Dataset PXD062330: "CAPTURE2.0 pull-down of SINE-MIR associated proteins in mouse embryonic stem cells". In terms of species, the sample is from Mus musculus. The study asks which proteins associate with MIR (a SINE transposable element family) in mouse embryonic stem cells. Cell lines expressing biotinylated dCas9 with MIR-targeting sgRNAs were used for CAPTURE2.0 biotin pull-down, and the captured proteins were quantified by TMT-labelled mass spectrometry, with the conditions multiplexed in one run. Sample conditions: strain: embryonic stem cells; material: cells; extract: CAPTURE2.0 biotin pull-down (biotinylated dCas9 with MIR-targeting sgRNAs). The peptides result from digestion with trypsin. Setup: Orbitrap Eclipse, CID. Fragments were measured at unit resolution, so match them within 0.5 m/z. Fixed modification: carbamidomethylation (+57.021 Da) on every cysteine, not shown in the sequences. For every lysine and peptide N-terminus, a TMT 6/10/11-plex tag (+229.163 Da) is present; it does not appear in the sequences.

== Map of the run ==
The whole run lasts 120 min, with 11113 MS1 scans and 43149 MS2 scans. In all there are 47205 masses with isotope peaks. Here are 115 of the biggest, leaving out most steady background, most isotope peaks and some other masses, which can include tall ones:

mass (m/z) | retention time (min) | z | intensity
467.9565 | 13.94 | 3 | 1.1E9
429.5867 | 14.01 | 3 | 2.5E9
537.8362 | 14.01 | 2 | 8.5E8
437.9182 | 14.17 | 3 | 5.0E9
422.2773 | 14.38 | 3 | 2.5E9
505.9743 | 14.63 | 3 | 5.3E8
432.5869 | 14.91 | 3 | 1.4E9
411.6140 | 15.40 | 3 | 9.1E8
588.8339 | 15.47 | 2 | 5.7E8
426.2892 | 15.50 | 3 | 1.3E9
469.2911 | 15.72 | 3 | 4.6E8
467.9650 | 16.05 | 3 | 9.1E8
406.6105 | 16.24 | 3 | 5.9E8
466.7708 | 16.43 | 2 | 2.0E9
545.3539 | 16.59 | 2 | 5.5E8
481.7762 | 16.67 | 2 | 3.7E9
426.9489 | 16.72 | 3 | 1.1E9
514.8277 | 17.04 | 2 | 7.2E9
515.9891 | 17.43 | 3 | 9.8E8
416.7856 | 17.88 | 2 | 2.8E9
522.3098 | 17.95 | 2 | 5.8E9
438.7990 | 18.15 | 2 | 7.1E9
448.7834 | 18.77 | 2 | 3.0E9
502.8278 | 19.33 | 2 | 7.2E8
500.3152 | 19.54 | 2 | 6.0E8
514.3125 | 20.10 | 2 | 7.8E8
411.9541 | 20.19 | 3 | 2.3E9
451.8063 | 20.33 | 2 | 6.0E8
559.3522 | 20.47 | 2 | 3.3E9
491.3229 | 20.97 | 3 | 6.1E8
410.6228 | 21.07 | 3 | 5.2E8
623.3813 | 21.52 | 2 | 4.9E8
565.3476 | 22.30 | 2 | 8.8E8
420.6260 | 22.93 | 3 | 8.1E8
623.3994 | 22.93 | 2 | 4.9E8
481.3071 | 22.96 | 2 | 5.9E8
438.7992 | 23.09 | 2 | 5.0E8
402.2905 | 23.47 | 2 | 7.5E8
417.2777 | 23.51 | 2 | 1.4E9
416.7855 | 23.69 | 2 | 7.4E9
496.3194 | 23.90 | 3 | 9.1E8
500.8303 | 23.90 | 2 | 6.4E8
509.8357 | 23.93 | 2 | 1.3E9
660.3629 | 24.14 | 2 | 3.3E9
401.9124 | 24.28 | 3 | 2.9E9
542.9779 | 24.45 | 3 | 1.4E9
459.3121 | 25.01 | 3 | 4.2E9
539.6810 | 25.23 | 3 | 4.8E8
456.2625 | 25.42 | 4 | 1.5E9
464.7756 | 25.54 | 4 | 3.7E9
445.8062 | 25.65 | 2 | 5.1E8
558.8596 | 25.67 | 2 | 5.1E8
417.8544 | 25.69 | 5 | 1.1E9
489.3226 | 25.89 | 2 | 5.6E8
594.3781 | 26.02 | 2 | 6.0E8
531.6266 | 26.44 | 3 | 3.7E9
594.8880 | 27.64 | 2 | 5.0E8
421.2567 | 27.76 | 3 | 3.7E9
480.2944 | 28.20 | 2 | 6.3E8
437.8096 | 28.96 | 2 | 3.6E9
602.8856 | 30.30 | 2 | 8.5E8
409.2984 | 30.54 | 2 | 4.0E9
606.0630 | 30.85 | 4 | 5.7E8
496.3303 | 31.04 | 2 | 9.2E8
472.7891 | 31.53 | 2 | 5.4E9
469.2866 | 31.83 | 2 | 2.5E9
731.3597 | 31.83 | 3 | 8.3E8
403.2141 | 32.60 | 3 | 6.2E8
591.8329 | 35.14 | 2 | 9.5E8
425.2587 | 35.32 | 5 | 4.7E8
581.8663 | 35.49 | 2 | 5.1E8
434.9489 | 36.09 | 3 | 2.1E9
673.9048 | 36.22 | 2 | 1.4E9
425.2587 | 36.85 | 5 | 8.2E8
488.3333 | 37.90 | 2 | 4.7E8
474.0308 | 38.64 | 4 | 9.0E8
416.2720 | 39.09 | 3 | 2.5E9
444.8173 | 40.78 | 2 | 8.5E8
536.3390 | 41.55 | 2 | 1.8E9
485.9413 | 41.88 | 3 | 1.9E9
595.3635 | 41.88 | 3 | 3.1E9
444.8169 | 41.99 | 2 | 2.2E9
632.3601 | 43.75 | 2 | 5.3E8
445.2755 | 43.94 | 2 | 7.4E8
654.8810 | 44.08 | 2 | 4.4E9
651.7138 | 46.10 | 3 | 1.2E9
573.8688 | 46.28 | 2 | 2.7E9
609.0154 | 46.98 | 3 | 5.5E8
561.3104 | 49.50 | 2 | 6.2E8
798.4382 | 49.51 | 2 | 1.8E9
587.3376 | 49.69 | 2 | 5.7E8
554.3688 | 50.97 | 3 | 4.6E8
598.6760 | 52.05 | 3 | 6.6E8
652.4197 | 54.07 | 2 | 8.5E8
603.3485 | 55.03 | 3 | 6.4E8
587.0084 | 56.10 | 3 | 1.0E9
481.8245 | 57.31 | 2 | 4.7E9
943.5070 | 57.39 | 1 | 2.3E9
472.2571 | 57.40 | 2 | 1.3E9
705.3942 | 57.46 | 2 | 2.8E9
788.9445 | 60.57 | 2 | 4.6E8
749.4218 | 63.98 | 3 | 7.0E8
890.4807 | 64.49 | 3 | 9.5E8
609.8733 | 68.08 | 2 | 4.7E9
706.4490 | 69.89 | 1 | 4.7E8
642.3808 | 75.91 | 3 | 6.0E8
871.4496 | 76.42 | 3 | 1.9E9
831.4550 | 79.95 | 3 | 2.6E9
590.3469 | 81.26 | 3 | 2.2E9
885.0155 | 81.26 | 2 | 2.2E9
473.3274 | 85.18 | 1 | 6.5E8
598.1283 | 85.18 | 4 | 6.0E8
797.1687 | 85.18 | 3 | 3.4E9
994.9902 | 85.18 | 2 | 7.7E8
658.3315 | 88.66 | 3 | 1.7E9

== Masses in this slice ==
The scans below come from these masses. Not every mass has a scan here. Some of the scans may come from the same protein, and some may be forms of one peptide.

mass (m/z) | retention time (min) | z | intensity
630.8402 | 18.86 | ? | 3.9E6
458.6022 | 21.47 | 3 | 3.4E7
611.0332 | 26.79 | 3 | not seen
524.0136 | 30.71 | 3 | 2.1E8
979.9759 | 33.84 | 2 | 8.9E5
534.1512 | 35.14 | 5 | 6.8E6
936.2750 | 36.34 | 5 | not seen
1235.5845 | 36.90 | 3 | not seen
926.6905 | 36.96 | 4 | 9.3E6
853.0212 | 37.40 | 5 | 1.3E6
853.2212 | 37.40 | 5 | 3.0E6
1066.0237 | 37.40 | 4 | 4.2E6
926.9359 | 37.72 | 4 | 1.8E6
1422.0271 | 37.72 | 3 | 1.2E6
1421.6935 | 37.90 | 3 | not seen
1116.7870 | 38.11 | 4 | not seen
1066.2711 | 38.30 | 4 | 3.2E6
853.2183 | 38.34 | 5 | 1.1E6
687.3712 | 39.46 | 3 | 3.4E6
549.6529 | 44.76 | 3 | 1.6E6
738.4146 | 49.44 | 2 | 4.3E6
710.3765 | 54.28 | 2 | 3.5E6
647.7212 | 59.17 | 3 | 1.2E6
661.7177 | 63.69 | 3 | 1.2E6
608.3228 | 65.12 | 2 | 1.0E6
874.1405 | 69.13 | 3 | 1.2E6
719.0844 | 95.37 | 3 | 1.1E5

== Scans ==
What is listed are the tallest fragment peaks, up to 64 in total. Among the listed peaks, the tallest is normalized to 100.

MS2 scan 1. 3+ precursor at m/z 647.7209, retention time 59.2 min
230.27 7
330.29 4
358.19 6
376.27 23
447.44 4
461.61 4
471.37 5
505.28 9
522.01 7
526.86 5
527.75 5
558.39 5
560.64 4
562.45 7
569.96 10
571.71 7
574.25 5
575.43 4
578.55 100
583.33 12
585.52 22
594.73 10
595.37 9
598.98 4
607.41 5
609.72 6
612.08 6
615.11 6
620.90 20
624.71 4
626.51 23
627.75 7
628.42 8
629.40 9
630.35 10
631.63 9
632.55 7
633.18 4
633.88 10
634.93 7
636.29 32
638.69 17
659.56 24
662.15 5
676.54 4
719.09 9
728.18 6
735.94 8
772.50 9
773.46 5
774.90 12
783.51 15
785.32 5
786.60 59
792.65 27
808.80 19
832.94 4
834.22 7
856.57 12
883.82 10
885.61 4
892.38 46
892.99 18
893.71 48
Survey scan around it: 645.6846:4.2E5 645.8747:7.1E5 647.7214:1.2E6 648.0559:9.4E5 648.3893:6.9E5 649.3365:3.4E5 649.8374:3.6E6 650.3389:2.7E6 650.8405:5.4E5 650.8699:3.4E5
Assignment: QLSLDINRLPGEK - firm
From: Bromodomain-containing protein 3 (Brd3, Q8K2F0)
Peak labels: 578.55 y_8^2+, 786.60 b_5, 636.29 y_9^2+, 792.65 y_12^2+, 659.56 y_4, 376.27 y_1, 585.52 b_8^2+, 783.51 b_12^2+ or y_12-18^2+, 505.28 y_2, 772.50 y_5, 719.09 b_11^2+, 735.94 y_11^2+, 522.01 y_7^2+, 562.45 y_3, 358.19 b_1, 773.46 y_5 isotope, 471.37 b_2, 558.39 b_3

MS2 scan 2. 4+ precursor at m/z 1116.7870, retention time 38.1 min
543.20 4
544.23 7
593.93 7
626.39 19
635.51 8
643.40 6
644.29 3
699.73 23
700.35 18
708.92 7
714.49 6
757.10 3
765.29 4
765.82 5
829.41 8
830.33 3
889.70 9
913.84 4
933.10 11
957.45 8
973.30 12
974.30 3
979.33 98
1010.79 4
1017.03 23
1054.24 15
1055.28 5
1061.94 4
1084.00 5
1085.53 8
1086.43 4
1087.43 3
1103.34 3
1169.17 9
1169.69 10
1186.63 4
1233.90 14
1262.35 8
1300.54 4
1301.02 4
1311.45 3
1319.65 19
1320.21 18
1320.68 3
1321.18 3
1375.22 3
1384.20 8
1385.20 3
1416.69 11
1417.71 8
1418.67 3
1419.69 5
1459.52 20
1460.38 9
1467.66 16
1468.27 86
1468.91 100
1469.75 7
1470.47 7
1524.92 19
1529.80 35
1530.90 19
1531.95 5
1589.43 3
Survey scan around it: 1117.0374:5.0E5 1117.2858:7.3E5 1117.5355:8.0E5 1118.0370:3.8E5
Assignment: QADVADQQTTELPAEN[Deamidated]GETENQSPASEEEKEAKSD - fair; QADVADQQTTELPAENGETEN[Deamidated]QSPASEEEKEAKSD - speculative
The doubt is over which residue is modified.
From: Non-histone chromosomal protein HMG-14 (Hmgn1, P18608)
Peak labels under the best match: 979.33 y_23^3+, 1468.27 y_23^2+, 1529.80 b_12, 1017.03 y_24^3+, 1524.92 y_24^2+, 1319.65 y_20^2+, 1530.90 b_12 isotope, 626.39 b_4-17, 1054.24 y_15^2+ or y_25-18^3+, 1233.90 y_18^2+, 933.10 y_13^2+, 1416.69 b_11, 889.70 y_12^2+, 1169.17 y_17^2+, 1262.35 y_19^2+, 829.41 b_6, 1417.71 b_11 isotope, 1085.53 b_8, 957.45 b_7, 544.23 b_3, 714.49 b_5, 643.40 b_4, 1186.63 b_9, 1300.54 b_22^2+, 1086.43 b_8 isotope, 1589.43 y_25^2+, 830.33 b_6 isotope, 644.29 b_4 isotope

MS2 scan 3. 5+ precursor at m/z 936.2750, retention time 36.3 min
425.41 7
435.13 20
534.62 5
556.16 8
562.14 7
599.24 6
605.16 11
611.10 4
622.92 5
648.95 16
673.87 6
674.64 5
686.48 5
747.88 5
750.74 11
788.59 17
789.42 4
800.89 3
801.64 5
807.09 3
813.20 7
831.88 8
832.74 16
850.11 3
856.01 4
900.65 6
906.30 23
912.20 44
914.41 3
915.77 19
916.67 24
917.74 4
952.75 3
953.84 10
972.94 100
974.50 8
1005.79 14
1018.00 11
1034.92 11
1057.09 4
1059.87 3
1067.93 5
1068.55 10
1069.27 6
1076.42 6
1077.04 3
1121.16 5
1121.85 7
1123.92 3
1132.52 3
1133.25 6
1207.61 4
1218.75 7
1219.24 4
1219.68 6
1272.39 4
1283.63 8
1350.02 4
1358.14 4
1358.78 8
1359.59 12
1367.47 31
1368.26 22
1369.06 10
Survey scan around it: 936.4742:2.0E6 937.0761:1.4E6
Assignment: GKQADVADQQTTELPAEN[Deamidated]GETENQSPASEEEKEAK via the M+1 peak - tentative; GKQADVADQQTTELPAENGETEN[Deamidated]QSPASEEEKEAK via the M+1 peak - speculative; GKQADVADQQTTELPAENGETENQ[Deamidated]SPASEEEKEAK via the M+1 peak - speculative
From: Non-histone chromosomal protein HMG-14 (Hmgn1, P18608), if the peptide is right
Peak labels under the best match: 972.94 b_14^2+, 912.20 y_21^3+, 1367.47 y_21^2+, 915.77 b_13^2+ or y_4-18, 788.59 y_10^2+, 1018.00 y_14^2+, 750.74 b_10^2+, 1068.55 y_15^2+, 831.88 y_11^2+, 1218.75 y_18^2+, 686.48 b_9^2+, 1121.16 b_17^2+

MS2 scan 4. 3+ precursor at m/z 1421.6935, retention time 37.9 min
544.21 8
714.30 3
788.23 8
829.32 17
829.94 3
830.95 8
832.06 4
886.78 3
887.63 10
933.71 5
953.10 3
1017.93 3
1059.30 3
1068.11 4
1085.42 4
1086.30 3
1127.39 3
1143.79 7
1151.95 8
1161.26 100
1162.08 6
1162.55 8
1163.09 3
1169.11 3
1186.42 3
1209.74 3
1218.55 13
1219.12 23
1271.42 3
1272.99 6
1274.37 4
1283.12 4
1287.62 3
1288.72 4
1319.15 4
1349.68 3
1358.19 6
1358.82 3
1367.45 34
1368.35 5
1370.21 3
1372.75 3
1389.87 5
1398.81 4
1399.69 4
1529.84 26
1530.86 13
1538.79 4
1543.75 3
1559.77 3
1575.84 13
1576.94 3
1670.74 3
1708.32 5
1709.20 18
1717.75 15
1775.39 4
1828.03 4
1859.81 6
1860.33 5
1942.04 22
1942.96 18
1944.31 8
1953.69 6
Assignment: QADVADQQTTELPAEN[Deamidated]GETENQSPASEEEKEAK via the M+1 peak - good
From: Non-histone chromosomal protein HMG-14 (Hmgn1, P18608)
Peak labels: 1161.26 y_17^2+, 1367.45 y_21^2+, 1529.84 b_12, 1942.04 b_16, 1942.96 b_16 isotope, 829.32 b_6, 1717.75 y_27^2+, 1218.55 y_18^2+, 1575.84 y_10, 1530.86 b_12 isotope, 544.21 b_3, 1859.81 y_30^2+, 933.71 y_4, 1399.69 b_11-17, 1283.12 y_19^2+, 1068.11 y_15^2+, 1538.79 y_24^2+, 1085.42 b_8, 714.30 b_5, 1186.42 b_9, 1576.94 y_10 isotope, 1287.62 b_10, 953.10 y_13^2+

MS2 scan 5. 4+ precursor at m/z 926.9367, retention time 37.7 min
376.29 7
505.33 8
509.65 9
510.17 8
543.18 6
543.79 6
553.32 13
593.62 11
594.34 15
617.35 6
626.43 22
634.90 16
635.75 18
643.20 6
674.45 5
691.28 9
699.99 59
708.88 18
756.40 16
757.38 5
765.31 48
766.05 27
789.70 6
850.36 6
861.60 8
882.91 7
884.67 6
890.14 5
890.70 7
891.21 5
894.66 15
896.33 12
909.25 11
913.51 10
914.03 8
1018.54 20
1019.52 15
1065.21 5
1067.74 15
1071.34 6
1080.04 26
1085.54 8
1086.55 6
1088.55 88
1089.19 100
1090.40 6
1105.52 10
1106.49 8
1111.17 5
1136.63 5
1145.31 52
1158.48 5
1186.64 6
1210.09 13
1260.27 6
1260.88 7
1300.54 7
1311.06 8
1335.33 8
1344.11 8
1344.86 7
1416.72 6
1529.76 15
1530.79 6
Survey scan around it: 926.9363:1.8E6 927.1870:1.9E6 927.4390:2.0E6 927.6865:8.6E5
Assignment: QADVADQQTTELPAEN[Deamidated]GETENQSPASEEEK - tentative; QADVADQQTTELPAENGETEN[Deamidated]QSPASEEEK - speculative
The doubt is over which residue is modified.
From: Non-histone chromosomal protein HMG-14 (Hmgn1, P18608)
Peak labels under the best match: 1088.55 y_18^2+, 1145.31 y_19^2+, 765.31 b_12^2+, 626.43 b_4-17, 1018.54 y_7, 708.88 b_11^2+, 1019.52 y_7 isotope, 1529.76 b_12, 553.32 y_8^2+, 1105.52 y_8, 509.65 y_7^2+, 505.33 y_2, 1085.54 b_8, 1311.06 y_22^2+, 1335.33 b_23-18^2+, 1106.49 y_8 isotope, 914.03 b_15^2+, 1344.11 b_23^2+, 376.29 y_1, 1300.54 b_22^2+, 643.20 b_4, 1416.72 b_11, 1260.27 y_21^2+, 850.36 y_5, 1530.79 b_12 isotope, 1186.64 b_9, 1086.55 b_8 isotope, 674.45 y_10^2+

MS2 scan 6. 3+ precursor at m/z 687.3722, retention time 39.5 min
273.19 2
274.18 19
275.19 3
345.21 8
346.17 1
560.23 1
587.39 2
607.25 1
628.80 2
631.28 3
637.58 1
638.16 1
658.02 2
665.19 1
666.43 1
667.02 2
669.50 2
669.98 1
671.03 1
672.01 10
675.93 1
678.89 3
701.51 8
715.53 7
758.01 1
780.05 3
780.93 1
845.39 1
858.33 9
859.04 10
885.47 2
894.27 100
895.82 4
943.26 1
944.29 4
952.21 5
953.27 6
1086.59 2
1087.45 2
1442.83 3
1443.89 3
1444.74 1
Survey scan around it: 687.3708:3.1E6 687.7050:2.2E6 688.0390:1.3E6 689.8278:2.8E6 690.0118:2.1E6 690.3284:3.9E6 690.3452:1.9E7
Assignment: unassigned

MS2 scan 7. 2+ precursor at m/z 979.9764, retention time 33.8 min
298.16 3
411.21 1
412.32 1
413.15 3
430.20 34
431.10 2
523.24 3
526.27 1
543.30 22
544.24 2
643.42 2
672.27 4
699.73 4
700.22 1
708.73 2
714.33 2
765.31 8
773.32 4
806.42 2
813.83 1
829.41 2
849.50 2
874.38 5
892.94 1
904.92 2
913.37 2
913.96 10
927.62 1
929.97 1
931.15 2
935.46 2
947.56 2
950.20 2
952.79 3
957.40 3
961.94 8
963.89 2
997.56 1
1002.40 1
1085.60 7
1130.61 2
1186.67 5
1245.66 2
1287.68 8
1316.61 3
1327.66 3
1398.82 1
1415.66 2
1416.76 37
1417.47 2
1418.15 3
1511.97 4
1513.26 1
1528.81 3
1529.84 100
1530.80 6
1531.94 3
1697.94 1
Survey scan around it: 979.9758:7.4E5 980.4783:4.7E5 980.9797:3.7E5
Assignment: QADVADQQTTELPAEN - firm
From: Non-histone chromosomal protein HMG-14 (Hmgn1, P18608)
Peak labels: 1529.84 b_12, 1416.76 b_11, 430.20 y_4, 543.30 y_5, 1287.68 b_10, 1085.60 b_8, 1186.67 b_9, 874.38 y_8, 773.32 y_7, 672.27 y_6, 1511.97 b_12-18, 957.40 b_7, 1316.61 y_12, 413.15 y_4-17, 1245.66 y_11, 431.10 y_4 isotope, 643.42 b_4, 829.41 b_6

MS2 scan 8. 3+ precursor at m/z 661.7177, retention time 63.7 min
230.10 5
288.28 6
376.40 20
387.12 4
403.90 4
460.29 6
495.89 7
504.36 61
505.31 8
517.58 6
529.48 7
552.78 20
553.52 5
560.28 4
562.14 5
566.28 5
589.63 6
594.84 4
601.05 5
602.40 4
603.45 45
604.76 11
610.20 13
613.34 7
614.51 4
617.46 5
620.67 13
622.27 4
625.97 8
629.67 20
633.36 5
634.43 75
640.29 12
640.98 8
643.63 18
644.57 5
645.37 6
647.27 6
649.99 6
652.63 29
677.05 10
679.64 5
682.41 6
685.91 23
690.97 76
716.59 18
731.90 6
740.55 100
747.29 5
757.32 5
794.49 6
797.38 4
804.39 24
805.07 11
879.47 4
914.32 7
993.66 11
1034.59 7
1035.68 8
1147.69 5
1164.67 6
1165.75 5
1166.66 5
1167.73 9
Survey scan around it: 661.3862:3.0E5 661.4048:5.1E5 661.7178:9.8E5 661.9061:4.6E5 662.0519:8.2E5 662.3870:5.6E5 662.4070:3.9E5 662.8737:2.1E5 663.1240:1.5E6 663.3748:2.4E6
Assignment: HLDPNLANYLVQK - firm
From: Histone-lysine N-methyltransferase SUV39H1 (Suv39h1, O54864)
Peak labels: 740.55 b_11^2+, 690.97 b_10^2+, 634.43 b_9^2+, 504.36 y_2, 603.45 y_3, 804.39 b_12^2+, 376.40 y_1, 552.78 b_8^2+, 716.59 y_4, 993.66 y_6, 505.31 y_2 isotope, 495.89 b_7^2+, 460.29 b_6^2+, 589.63 y_8^2+, 403.90 b_5^2+

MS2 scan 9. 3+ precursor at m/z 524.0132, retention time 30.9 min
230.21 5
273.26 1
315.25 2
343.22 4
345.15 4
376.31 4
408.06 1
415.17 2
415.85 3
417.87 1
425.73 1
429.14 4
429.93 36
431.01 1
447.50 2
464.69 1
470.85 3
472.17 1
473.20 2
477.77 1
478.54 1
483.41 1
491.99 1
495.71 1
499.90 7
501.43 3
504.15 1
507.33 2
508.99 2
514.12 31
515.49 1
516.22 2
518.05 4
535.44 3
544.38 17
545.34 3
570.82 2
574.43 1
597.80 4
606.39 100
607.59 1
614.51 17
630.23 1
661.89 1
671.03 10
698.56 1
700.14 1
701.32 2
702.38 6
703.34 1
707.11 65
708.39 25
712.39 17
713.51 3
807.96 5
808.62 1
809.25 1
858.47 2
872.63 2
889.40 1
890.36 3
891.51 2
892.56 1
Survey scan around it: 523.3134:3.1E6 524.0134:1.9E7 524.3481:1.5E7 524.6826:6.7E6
Assignment: LSAKPAPAK - firm
From: Non-histone chromosomal protein HMG-14 (Hmgn1, P18608)
Peak labels: 429.93 b_4^2+, 514.12 b_6^2+, 614.51 y_8^2+, 712.39 y_5, 544.38 y_3, 343.22 b_1, 597.80 b_8^2+, 376.31 y_1, 535.44 y_6^2+, 713.51 y_5 isotope, 545.34 y_3 isotope, 501.43 b_3, 447.50 y_2

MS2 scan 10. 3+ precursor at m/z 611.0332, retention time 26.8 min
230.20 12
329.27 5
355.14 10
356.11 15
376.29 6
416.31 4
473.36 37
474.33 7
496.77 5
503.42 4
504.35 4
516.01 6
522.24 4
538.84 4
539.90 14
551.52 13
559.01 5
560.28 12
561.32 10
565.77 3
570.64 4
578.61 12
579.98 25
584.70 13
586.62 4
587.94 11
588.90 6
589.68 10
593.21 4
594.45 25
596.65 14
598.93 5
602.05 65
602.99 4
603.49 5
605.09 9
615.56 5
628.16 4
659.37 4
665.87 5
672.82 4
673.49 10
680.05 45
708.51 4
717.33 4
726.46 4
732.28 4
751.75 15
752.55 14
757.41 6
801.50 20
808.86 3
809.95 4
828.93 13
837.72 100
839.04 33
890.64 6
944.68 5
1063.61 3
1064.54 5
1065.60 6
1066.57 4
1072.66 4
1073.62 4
Assignment: VSADGAAKAEPK - firm
From: Non-histone chromosomal protein HMG-14 (Hmgn1, P18608)
Peak labels: 602.05 y_3 or b_4, 680.05 b_10^2+, 473.36 y_2, 579.98 b_8^2+, 801.50 b_7, 751.75 y_11^2+, 551.52 y_6^2+, 673.49 y_4, 605.09 p-18^3+, 474.33 y_2 isotope, 376.29 y_1, 329.27 b_1, 708.51 y_10^2+, 416.31 b_2, 659.37 b_5

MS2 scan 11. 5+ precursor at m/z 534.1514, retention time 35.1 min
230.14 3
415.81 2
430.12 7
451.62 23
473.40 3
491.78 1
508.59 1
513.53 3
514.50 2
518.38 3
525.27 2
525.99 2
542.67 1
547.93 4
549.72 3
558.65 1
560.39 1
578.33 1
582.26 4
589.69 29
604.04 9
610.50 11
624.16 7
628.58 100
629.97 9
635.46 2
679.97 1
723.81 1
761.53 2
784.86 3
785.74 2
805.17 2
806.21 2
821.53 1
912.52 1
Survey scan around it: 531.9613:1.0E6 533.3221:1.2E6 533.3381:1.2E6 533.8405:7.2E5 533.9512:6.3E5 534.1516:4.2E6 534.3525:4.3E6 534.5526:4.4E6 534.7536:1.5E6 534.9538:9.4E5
Assignment: LSAKPAPAKVDAKPK - firm
From: Non-histone chromosomal protein HMG-14 (Hmgn1, P18608)
Peak labels: 589.69 b_11^3+ or b_8-17^2+, 451.62 y_4^2+, 604.04 y_11^3+, 547.93 y_9^3+

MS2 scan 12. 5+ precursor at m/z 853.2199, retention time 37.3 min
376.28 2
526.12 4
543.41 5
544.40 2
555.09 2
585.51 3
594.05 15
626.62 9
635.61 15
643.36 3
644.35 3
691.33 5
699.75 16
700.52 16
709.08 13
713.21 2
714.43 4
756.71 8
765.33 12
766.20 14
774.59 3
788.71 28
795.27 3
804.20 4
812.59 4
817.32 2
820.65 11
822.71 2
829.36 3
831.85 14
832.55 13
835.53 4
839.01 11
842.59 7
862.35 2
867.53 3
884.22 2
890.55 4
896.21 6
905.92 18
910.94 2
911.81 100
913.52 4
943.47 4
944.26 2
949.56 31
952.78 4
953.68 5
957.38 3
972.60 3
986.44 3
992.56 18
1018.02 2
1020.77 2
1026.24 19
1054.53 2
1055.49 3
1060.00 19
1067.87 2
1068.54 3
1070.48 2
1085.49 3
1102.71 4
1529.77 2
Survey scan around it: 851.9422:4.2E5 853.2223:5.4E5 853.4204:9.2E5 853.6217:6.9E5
Assignment: QADVADQQTTELPAENGETENQSPASEEEKEAK via the M+1 peak - speculative; QADVADQQTTELPAENGETEN[Deamidated]QSPASEEEKEAK - speculative; QADVADQQTTELPAEN[Deamidated]GETENQSPASEEEKEAK - speculative
From: Non-histone chromosomal protein HMG-14 (Hmgn1, P18608), if the peptide is right
Peak labels under the best match: 911.81 y_21^3+, 949.56 y_22^3+, 788.71 y_10^2+, 1026.24 y_24^3+, 992.56 y_23^3+, 594.05 b_9^2+, 831.85 y_11^2+, 709.08 b_11^2+, 765.33 b_12^2+, 714.43 b_5, 829.36 b_6, 643.36 b_4, 957.38 b_7, 1085.49 b_8, 376.28 y_1, 1529.77 b_12

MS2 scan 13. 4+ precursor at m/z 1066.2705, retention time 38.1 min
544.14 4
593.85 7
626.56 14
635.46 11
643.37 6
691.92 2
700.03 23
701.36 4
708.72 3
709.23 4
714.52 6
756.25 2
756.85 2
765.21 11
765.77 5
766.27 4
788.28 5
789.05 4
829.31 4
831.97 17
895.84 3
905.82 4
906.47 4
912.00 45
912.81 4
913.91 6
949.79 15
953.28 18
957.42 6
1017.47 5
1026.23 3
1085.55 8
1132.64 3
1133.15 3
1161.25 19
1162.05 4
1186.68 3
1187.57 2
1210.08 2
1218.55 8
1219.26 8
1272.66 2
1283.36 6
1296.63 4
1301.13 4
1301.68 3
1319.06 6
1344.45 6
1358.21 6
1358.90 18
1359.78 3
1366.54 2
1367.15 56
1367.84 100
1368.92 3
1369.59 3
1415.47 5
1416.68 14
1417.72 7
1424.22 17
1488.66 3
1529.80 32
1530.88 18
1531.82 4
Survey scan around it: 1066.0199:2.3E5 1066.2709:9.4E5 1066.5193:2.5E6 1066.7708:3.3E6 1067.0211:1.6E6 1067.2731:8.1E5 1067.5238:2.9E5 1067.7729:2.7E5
Compared with scan 7, this peptide measures about 2303.11 Da heavier. Recurring here: that scan's b_4, b_7, b_8, b_9, b_11 and b_12.
Assignment: QADVADQQTTELPAEN[Deamidated]GETENQSPASEEEKEAK - good
From: Non-histone chromosomal protein HMG-14 (Hmgn1, P18608)
Peak labels: 1367.15 y_21^2+, 912.00 y_21^3+, 1529.80 b_12, 1161.25 y_17^2+, 1530.88 b_12 isotope, 1358.90 y_21-17^2+, 953.28 y_13^2+, 831.97 y_11^2+, 949.79 y_22^3+, 1416.68 b_11, 1218.55 y_18^2+, 1085.55 b_8, 1417.72 b_11 isotope, 1283.36 y_19^2+, 957.42 b_7, 643.37 b_4, 714.52 b_5, 1132.64 y_16^2+, 1186.68 b_9, 1187.57 b_9 isotope

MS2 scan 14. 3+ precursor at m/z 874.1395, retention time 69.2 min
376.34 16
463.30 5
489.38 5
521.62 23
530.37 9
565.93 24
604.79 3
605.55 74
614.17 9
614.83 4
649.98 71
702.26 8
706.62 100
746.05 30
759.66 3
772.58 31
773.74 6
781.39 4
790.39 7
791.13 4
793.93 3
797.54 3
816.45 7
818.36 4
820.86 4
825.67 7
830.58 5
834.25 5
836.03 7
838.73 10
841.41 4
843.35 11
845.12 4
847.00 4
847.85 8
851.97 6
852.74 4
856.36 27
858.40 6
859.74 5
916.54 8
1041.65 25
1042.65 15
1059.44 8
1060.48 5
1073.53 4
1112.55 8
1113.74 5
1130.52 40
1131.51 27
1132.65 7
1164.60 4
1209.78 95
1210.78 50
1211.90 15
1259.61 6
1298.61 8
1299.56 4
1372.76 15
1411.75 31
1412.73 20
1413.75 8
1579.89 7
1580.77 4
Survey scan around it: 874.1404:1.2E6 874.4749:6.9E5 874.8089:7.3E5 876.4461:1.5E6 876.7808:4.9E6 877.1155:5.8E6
Assignment: MPDEPMEAPALPAPTAPIVSK - firm
From: Bromodomain-containing protein 3 (Brd3, Q8K2F0)
Peak labels: 706.62 b_11^2+, 1209.78 y_10, 605.55 y_10^2+, 649.98 b_10^2+, 1210.78 y_10 isotope, 1130.52 b_8, 772.58 y_5, 1411.75 b_11, 746.05 y_13^2+, 1131.51 b_8 isotope, 1041.65 y_8, 565.93 b_8^2+, 521.62 y_8^2+, 1412.73 b_11 isotope, 376.34 y_1, 1042.65 y_8 isotope, 838.73 b_14^2+, 530.37 b_7^2+, 1112.55 b_8-18, 1298.61 b_10, 702.26 b_4, 1059.44 b_7, 1579.89 b_13, 790.39 b_13^2+, 773.74 y_5 isotope, 1060.48 b_7 isotope, 1113.74 b_8-18 isotope, 463.30 y_2, 1580.77 b_13 isotope, 1299.56 b_10 isotope

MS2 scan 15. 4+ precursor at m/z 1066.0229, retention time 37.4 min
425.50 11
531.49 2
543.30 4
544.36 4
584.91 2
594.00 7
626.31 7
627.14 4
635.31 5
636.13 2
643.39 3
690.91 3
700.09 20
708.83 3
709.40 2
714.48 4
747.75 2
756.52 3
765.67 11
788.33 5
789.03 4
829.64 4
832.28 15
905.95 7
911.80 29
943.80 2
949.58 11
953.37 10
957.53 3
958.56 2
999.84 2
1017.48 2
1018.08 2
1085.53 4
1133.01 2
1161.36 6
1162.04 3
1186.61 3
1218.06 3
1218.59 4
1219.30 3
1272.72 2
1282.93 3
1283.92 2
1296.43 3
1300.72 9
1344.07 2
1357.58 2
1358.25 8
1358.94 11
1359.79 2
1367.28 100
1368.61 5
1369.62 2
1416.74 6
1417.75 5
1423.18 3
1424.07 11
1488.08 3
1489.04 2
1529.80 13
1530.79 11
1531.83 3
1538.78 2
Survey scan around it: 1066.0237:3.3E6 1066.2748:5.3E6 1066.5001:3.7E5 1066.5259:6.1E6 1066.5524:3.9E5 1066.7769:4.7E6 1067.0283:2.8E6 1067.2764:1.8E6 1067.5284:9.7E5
Against scan 13, the neutral mass is about 0.99 Da lighter. Recurring here: that scan's b_12, y_11^2+, y_13^2+, y_17^2+, y_18^2+, y_19^2+, y_21^3+ and y_22^3+.
Assignment: QADVADQQTTELPAENGETENQSPASEEEKEAK - firm
From: Non-histone chromosomal protein HMG-14 (Hmgn1, P18608)
Peak labels: 911.80 y_21^3+, 832.28 y_11^2+, 1529.80 b_12, 765.67 b_12^2+, 1530.79 b_12 isotope, 949.58 y_22^3+, 953.37 y_13^2+, 626.31 b_4-17, 1161.36 y_17^2+, 1416.74 b_11, 1417.75 b_11 isotope, 714.48 b_5, 829.64 b_6, 1085.53 b_8, 643.39 b_4, 1218.06 y_18^2+, 1282.93 y_19^2+, 957.53 b_7, 1186.61 b_9, 1423.18 y_22^2+, 958.56 b_7 isotope

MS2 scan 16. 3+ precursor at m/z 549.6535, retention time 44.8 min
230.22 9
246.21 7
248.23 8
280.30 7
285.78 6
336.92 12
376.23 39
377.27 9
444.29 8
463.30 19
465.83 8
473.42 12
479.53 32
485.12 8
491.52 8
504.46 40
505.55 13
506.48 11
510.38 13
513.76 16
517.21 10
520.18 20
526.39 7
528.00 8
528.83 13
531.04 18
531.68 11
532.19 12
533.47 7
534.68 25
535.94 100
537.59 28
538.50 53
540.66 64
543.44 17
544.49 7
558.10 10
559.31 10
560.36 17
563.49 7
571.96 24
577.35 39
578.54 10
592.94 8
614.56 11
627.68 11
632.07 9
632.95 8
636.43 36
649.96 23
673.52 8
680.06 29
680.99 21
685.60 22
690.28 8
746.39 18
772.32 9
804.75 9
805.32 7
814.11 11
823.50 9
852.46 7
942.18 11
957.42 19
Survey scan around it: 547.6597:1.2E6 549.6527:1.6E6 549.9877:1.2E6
Assignment: LQDVSGQLNSK - firm
From: Bromodomain-containing protein 3 (Brd3, Q8K2F0)
Peak labels: 535.94 b_8^2+, 577.35 y_3, 376.23 y_1, 636.43 b_10^2+, 479.53 b_7^2+, 463.30 y_2, 957.42 b_7, 560.36 y_3-17, 578.54 y_3 isotope, 559.31 y_3-18, 377.27 y_1 isotope, 592.94 b_9^2+

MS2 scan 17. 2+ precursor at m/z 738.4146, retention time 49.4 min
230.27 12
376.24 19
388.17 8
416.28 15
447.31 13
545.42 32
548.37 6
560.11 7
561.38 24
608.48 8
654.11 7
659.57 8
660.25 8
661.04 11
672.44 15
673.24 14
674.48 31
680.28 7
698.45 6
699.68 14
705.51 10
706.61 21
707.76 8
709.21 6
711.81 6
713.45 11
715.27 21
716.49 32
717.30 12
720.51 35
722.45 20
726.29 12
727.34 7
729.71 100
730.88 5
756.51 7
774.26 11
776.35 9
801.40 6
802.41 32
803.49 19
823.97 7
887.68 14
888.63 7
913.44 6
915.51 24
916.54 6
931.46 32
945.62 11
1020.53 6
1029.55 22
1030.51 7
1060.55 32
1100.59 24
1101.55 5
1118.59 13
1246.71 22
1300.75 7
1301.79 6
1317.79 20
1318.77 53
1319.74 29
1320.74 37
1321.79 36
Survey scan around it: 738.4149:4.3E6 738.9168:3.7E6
Assignment: WEQELNAK - firm
From: Histone-lysine N-methyltransferase SUV39H1 (Suv39h1, O54864)
Peak labels: 729.71 p-18^2+, 1060.55 y_7, 545.42 b_2, 931.46 y_6, 802.41 b_4, 674.48 y_4, 561.38 y_3, 915.51 b_5, 1100.59 b_7, 1029.55 b_6, 376.24 y_1, 803.49 y_5, 416.28 b_1, 447.31 y_2, 388.17 a_1, 1030.51 b_6 isotope, 913.44 y_6-18, 916.54 b_5 isotope, 1101.55 b_7 isotope

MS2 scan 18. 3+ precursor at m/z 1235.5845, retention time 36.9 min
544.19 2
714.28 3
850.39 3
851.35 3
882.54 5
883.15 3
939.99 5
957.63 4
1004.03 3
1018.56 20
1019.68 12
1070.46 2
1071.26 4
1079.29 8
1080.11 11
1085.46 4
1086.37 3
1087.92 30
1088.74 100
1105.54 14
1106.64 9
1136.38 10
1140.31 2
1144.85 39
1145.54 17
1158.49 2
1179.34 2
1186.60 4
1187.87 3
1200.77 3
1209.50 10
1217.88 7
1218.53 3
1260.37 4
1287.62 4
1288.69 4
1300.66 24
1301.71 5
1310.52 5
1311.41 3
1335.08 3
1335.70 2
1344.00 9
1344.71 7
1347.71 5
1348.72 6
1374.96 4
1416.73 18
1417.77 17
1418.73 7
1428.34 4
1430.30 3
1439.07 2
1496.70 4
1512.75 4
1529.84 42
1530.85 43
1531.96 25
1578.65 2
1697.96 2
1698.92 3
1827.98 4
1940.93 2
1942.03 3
Assignment: QADVADQQTTELPAEN[Deamidated]GETENQSPASEEEK - tentative; QADVADQQTTELPAENGETEN[Deamidated]QSPASEEEK - speculative; QADVADQQTTELPAENGETENQ[Deamidated]SPASEEEK - speculative
The doubt is over which residue is modified.
From: Non-histone chromosomal protein HMG-14 (Hmgn1, P18608), if the peptide is right
Peak labels under the best match: 1088.74 y_18^2+, 1530.85 b_12 isotope, 1529.84 b_12, 1144.85 y_19^2+, 1300.66 b_22^2+, 1018.56 y_7, 1416.73 b_11, 1417.77 b_11 isotope, 1105.54 y_8, 1019.68 y_7 isotope, 1136.38 y_19-18^2+ or y_19-17^2+, 1209.50 y_20^2+, 1344.00 b_23^2+, 1106.64 y_8 isotope, 1347.71 y_10, 939.99 y_15^2+, 882.54 y_14^2+, 1260.37 y_21^2+, 1374.96 y_23^2+, 1085.46 b_8, 1186.60 b_9, 1428.34 b_25^2+, 1512.75 b_12-17, 957.63 b_7, 1287.62 b_10, 850.39 y_5, 1942.03 b_16, 1698.92 b_14 isotope, 1086.37 b_8 isotope, 1697.96 b_14

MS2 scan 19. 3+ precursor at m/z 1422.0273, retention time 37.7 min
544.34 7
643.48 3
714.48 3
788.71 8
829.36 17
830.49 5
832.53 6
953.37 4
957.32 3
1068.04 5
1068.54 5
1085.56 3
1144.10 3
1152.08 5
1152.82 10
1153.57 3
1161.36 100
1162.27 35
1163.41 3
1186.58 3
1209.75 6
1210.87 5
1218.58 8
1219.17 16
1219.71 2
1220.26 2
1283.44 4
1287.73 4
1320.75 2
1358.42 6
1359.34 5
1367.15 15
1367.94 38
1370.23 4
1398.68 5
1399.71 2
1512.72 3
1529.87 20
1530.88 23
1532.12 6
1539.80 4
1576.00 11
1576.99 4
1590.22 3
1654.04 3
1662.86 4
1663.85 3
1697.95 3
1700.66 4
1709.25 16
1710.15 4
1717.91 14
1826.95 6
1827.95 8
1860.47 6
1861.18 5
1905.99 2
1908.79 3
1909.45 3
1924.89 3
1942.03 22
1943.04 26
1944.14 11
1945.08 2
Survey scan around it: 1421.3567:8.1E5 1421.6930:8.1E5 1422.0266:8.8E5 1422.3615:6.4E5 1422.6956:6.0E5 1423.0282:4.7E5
Assignment: QADVADQQTTELPAEN[Deamidated]GETENQSPASEEEKEAK via the M+2 peak - fair; QADVADQQTTELPAENGETEN[Deamidated]QSPASEEEKEAK via the M+2 peak - speculative
From: Non-histone chromosomal protein HMG-14 (Hmgn1, P18608)
Peak labels under the best match: 1161.36 y_17^2+, 1943.04 b_16 isotope, 1942.03 b_16, 1529.87 b_12, 829.36 b_6, 1367.15 y_21^2+, 1576.00 y_10, 1152.82 y_17-17^2+, 1827.95 b_15 isotope, 1218.58 y_18^2+, 544.34 b_3, 1826.95 b_15, 1209.75 y_18-18^2+, 830.49 b_6 isotope, 1068.54 b_8-17, 1398.68 b_11-18, 1662.86 y_11, 1287.73 b_10, 1576.99 y_10 isotope, 643.48 b_4, 1186.58 b_9, 714.48 b_5, 1512.72 b_12-17, 1663.85 y_11 isotope, 1085.56 b_8, 1697.95 b_14, 1320.75 y_7

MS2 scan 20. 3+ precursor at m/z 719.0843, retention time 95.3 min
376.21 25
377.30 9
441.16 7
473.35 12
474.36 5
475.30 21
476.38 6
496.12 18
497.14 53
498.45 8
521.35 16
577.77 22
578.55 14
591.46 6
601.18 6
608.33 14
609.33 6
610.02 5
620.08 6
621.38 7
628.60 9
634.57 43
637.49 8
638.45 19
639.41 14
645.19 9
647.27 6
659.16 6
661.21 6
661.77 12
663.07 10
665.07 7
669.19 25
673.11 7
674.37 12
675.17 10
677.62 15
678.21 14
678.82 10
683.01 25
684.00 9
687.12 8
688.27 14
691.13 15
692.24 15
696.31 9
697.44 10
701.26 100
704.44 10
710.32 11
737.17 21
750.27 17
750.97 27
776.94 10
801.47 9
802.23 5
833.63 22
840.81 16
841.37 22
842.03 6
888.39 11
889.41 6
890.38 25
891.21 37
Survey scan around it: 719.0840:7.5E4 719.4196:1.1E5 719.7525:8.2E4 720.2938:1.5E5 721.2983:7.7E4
Assignment: QILEDAAALISYYVK - good
From: Paired amphipathic helix protein Sin3b (Sin3b, Q62141)
Peak labels: 634.57 b_10^2+, 376.21 y_1, 577.77 b_9^2+, 475.30 y_2, 638.45 y_3, 521.35 b_8^2+, 678.21 b_11^2+, 888.39 y_5, 801.47 y_4, 377.30 y_1 isotope, 621.38 y_3-17, 889.41 y_5 isotope, 476.38 y_2 isotope

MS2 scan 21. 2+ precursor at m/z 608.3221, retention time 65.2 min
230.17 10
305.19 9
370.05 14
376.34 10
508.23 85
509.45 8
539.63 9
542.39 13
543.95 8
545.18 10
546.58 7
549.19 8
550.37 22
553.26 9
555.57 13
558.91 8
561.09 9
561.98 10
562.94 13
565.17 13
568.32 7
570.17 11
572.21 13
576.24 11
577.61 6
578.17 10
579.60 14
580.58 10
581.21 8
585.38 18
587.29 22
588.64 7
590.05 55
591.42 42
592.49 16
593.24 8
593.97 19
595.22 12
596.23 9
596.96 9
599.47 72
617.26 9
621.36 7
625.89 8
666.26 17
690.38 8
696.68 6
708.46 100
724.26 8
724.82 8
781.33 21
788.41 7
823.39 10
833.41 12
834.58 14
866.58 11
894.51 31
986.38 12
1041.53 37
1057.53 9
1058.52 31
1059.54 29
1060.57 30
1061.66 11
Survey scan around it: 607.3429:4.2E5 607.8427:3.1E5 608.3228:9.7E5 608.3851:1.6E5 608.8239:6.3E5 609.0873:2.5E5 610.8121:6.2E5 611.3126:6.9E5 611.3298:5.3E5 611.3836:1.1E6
Assignment: YDLCIFR - firm
From: Histone-lysine N-methyltransferase SUV39H1 (Suv39h1, O54864)
Peak labels: 708.46 y_5, 508.23 b_2, 599.47 p-18^2+, 1041.53 b_6, 894.51 b_5, 781.33 b_4, 595.22 y_4, 823.39 y_6, 305.19 y_2-17, 690.38 y_5-18, 621.36 b_3

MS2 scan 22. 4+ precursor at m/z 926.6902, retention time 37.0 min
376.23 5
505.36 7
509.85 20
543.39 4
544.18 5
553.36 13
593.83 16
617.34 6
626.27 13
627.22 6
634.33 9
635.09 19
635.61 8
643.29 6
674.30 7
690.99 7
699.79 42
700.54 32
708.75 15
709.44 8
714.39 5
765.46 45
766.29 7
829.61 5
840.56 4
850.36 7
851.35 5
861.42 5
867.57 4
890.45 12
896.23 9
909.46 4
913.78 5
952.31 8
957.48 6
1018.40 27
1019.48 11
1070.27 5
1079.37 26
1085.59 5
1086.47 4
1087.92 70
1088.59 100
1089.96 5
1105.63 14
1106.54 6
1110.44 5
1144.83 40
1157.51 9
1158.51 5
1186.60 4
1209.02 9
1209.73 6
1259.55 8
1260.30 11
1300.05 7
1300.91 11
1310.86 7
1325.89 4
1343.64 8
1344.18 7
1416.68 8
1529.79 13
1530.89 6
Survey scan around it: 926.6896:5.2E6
Relative to scan 15, the neutral mass is about 557.33 Da lighter. Recurring here: scan 15's b_4, b_5, b_7, b_8, b_9, b_11, b_12 and b_12^2+. Moved by the same mass, divided by the ion's charge: scan 15's y_11^2+ to 553.36 (y_8^2+ here), y_13^2+ to 674.30 (y_10^2+ here), y_22^2+ to 1144.83 (y_19^2+ here).
Assignment: QADVADQQTTELPAENGETENQSPASEEEK - firm
From: Non-histone chromosomal protein HMG-14 (Hmgn1, P18608)
Peak labels: 1087.92 y_18^2+, 765.46 b_12^2+, 1144.83 y_19^2+, 1018.40 y_7, 509.85 y_7^2+, 593.83 b_9^2+, 708.75 b_11^2+, 1105.63 y_8, 626.27 b_4-17, 553.36 y_8^2+, 1529.79 b_12, 1019.48 y_7 isotope, 1209.02 y_20^2+, 634.33 y_3, 1416.68 b_11, 1259.55 y_21^2+, 1343.64 b_23^2+, 505.36 y_2, 850.36 y_5, 674.30 y_10^2+, 1300.05 b_22^2+, 957.48 b_7, 1530.89 b_12 isotope, 627.22 b_4-17 isotope, 1106.54 y_8 isotope, 643.29 b_4, 376.23 y_1, 714.39 b_5, 1085.59 b_8, 1186.60 b_9, 1086.47 b_8 isotope

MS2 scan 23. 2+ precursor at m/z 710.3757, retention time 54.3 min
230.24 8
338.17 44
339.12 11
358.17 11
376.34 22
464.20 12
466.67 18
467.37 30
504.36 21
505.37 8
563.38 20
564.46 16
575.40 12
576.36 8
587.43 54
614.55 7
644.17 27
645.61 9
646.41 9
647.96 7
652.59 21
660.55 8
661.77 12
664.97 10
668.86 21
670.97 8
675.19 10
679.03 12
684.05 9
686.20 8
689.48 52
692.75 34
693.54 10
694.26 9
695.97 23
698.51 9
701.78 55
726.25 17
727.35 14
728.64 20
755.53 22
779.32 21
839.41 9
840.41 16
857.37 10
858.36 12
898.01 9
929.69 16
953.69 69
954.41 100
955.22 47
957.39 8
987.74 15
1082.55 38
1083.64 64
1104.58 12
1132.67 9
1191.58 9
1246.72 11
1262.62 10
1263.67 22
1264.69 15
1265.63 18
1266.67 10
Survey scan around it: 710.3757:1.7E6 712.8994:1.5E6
Assignment: SFVYINEYR - firm
From: Histone-lysine N-methyltransferase SUV39H1 (Suv39h1, O54864)
Peak labels: 953.69 b_6, 701.78 p-18^2+, 338.17 y_2, 1082.55 b_7, 467.37 y_3, 563.38 b_3, 726.25 b_4, 840.41 y_6-17, 464.20 b_2, 857.37 y_6, 839.41 b_5, 694.26 y_5

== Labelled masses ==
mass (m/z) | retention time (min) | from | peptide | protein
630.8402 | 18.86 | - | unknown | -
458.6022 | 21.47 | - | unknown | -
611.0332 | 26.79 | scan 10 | VSADGAAKAEPK | Hmgn1
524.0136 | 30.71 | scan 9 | LSAKPAPAK | Hmgn1
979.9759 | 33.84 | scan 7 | QADVADQQTTELPAEN | Hmgn1
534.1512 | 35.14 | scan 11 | LSAKPAPAKVDAKPK | Hmgn1
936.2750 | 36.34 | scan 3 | GKQADVADQQTTELPAEN[Deamidated]GETENQSPASEEEKEAK via the M+1 peak (only a guess) | Hmgn1, if the peptide is right
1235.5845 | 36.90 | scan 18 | QADVADQQTTELPAEN[Deamidated]GETENQSPASEEEK (only a guess) | Hmgn1, if the peptide is right
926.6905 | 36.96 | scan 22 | QADVADQQTTELPAENGETENQSPASEEEK | Hmgn1
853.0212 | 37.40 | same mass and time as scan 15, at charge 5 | QADVADQQTTELPAENGETENQSPASEEEKEAK | Hmgn1
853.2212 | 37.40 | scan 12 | QADVADQQTTELPAENGETENQSPASEEEKEAK via the M+1 peak (only a guess) | Hmgn1, if the peptide is right
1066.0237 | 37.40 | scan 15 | QADVADQQTTELPAENGETENQSPASEEEKEAK | Hmgn1
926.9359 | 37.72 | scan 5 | QADVADQQTTELPAEN[Deamidated]GETENQSPASEEEK (site uncertain) | Hmgn1
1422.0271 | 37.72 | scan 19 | QADVADQQTTELPAEN[Deamidated]GETENQSPASEEEKEAK via the M+2 peak (uncertain) | Hmgn1
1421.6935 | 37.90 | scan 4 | QADVADQQTTELPAEN[Deamidated]GETENQSPASEEEKEAK via the M+1 peak | Hmgn1
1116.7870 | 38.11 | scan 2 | QADVADQQTTELPAEN[Deamidated]GETENQSPASEEEKEAKSD (site uncertain) | Hmgn1
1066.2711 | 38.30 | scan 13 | QADVADQQTTELPAEN[Deamidated]GETENQSPASEEEKEAK | Hmgn1
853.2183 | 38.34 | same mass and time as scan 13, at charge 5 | QADVADQQTTELPAEN[Deamidated]GETENQSPASEEEKEAK | Hmgn1
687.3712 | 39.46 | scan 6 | unknown | -
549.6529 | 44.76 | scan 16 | LQDVSGQLNSK | Brd3
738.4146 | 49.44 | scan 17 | WEQELNAK | Suv39h1
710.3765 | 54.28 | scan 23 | SFVYINEYR | Suv39h1
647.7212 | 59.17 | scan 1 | QLSLDINRLPGEK | Brd3
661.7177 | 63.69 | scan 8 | HLDPNLANYLVQK | Suv39h1
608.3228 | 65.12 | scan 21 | YDLCIFR | Suv39h1
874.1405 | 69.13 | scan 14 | MPDEPMEAPALPAPTAPIVSK | Brd3
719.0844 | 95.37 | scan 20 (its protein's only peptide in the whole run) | QILEDAAALISYYVK | Sin3b (rests on one peptide)

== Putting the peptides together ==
- Scans 1, 14 and 16: 3 peptides of Bromodomain-containing protein 3 (Brd3, Q8K2F0). These scans cover residues 414-434, 580-592 and 673-683 of its 726 residues.
- Scans 2, 4, 5, 7, 9, 10, 11, 13, 15, 19 and 22: 7 peptides of Non-histone chromosomal protein HMG-14 (Hmgn1, P18608). These scans cover residues 6-17, 23-37 and 62-96 of its 96 residues. Scans 3, 12 and 18 may belong here too.
- Scans 8, 17, 21 and 23: 4 peptides of Histone-lysine N-methyltransferase SUV39H1 (Suv39h1, O54864). These scans cover residues 109-121, 131-138, 159-167 and 243-249 of its 412 residues.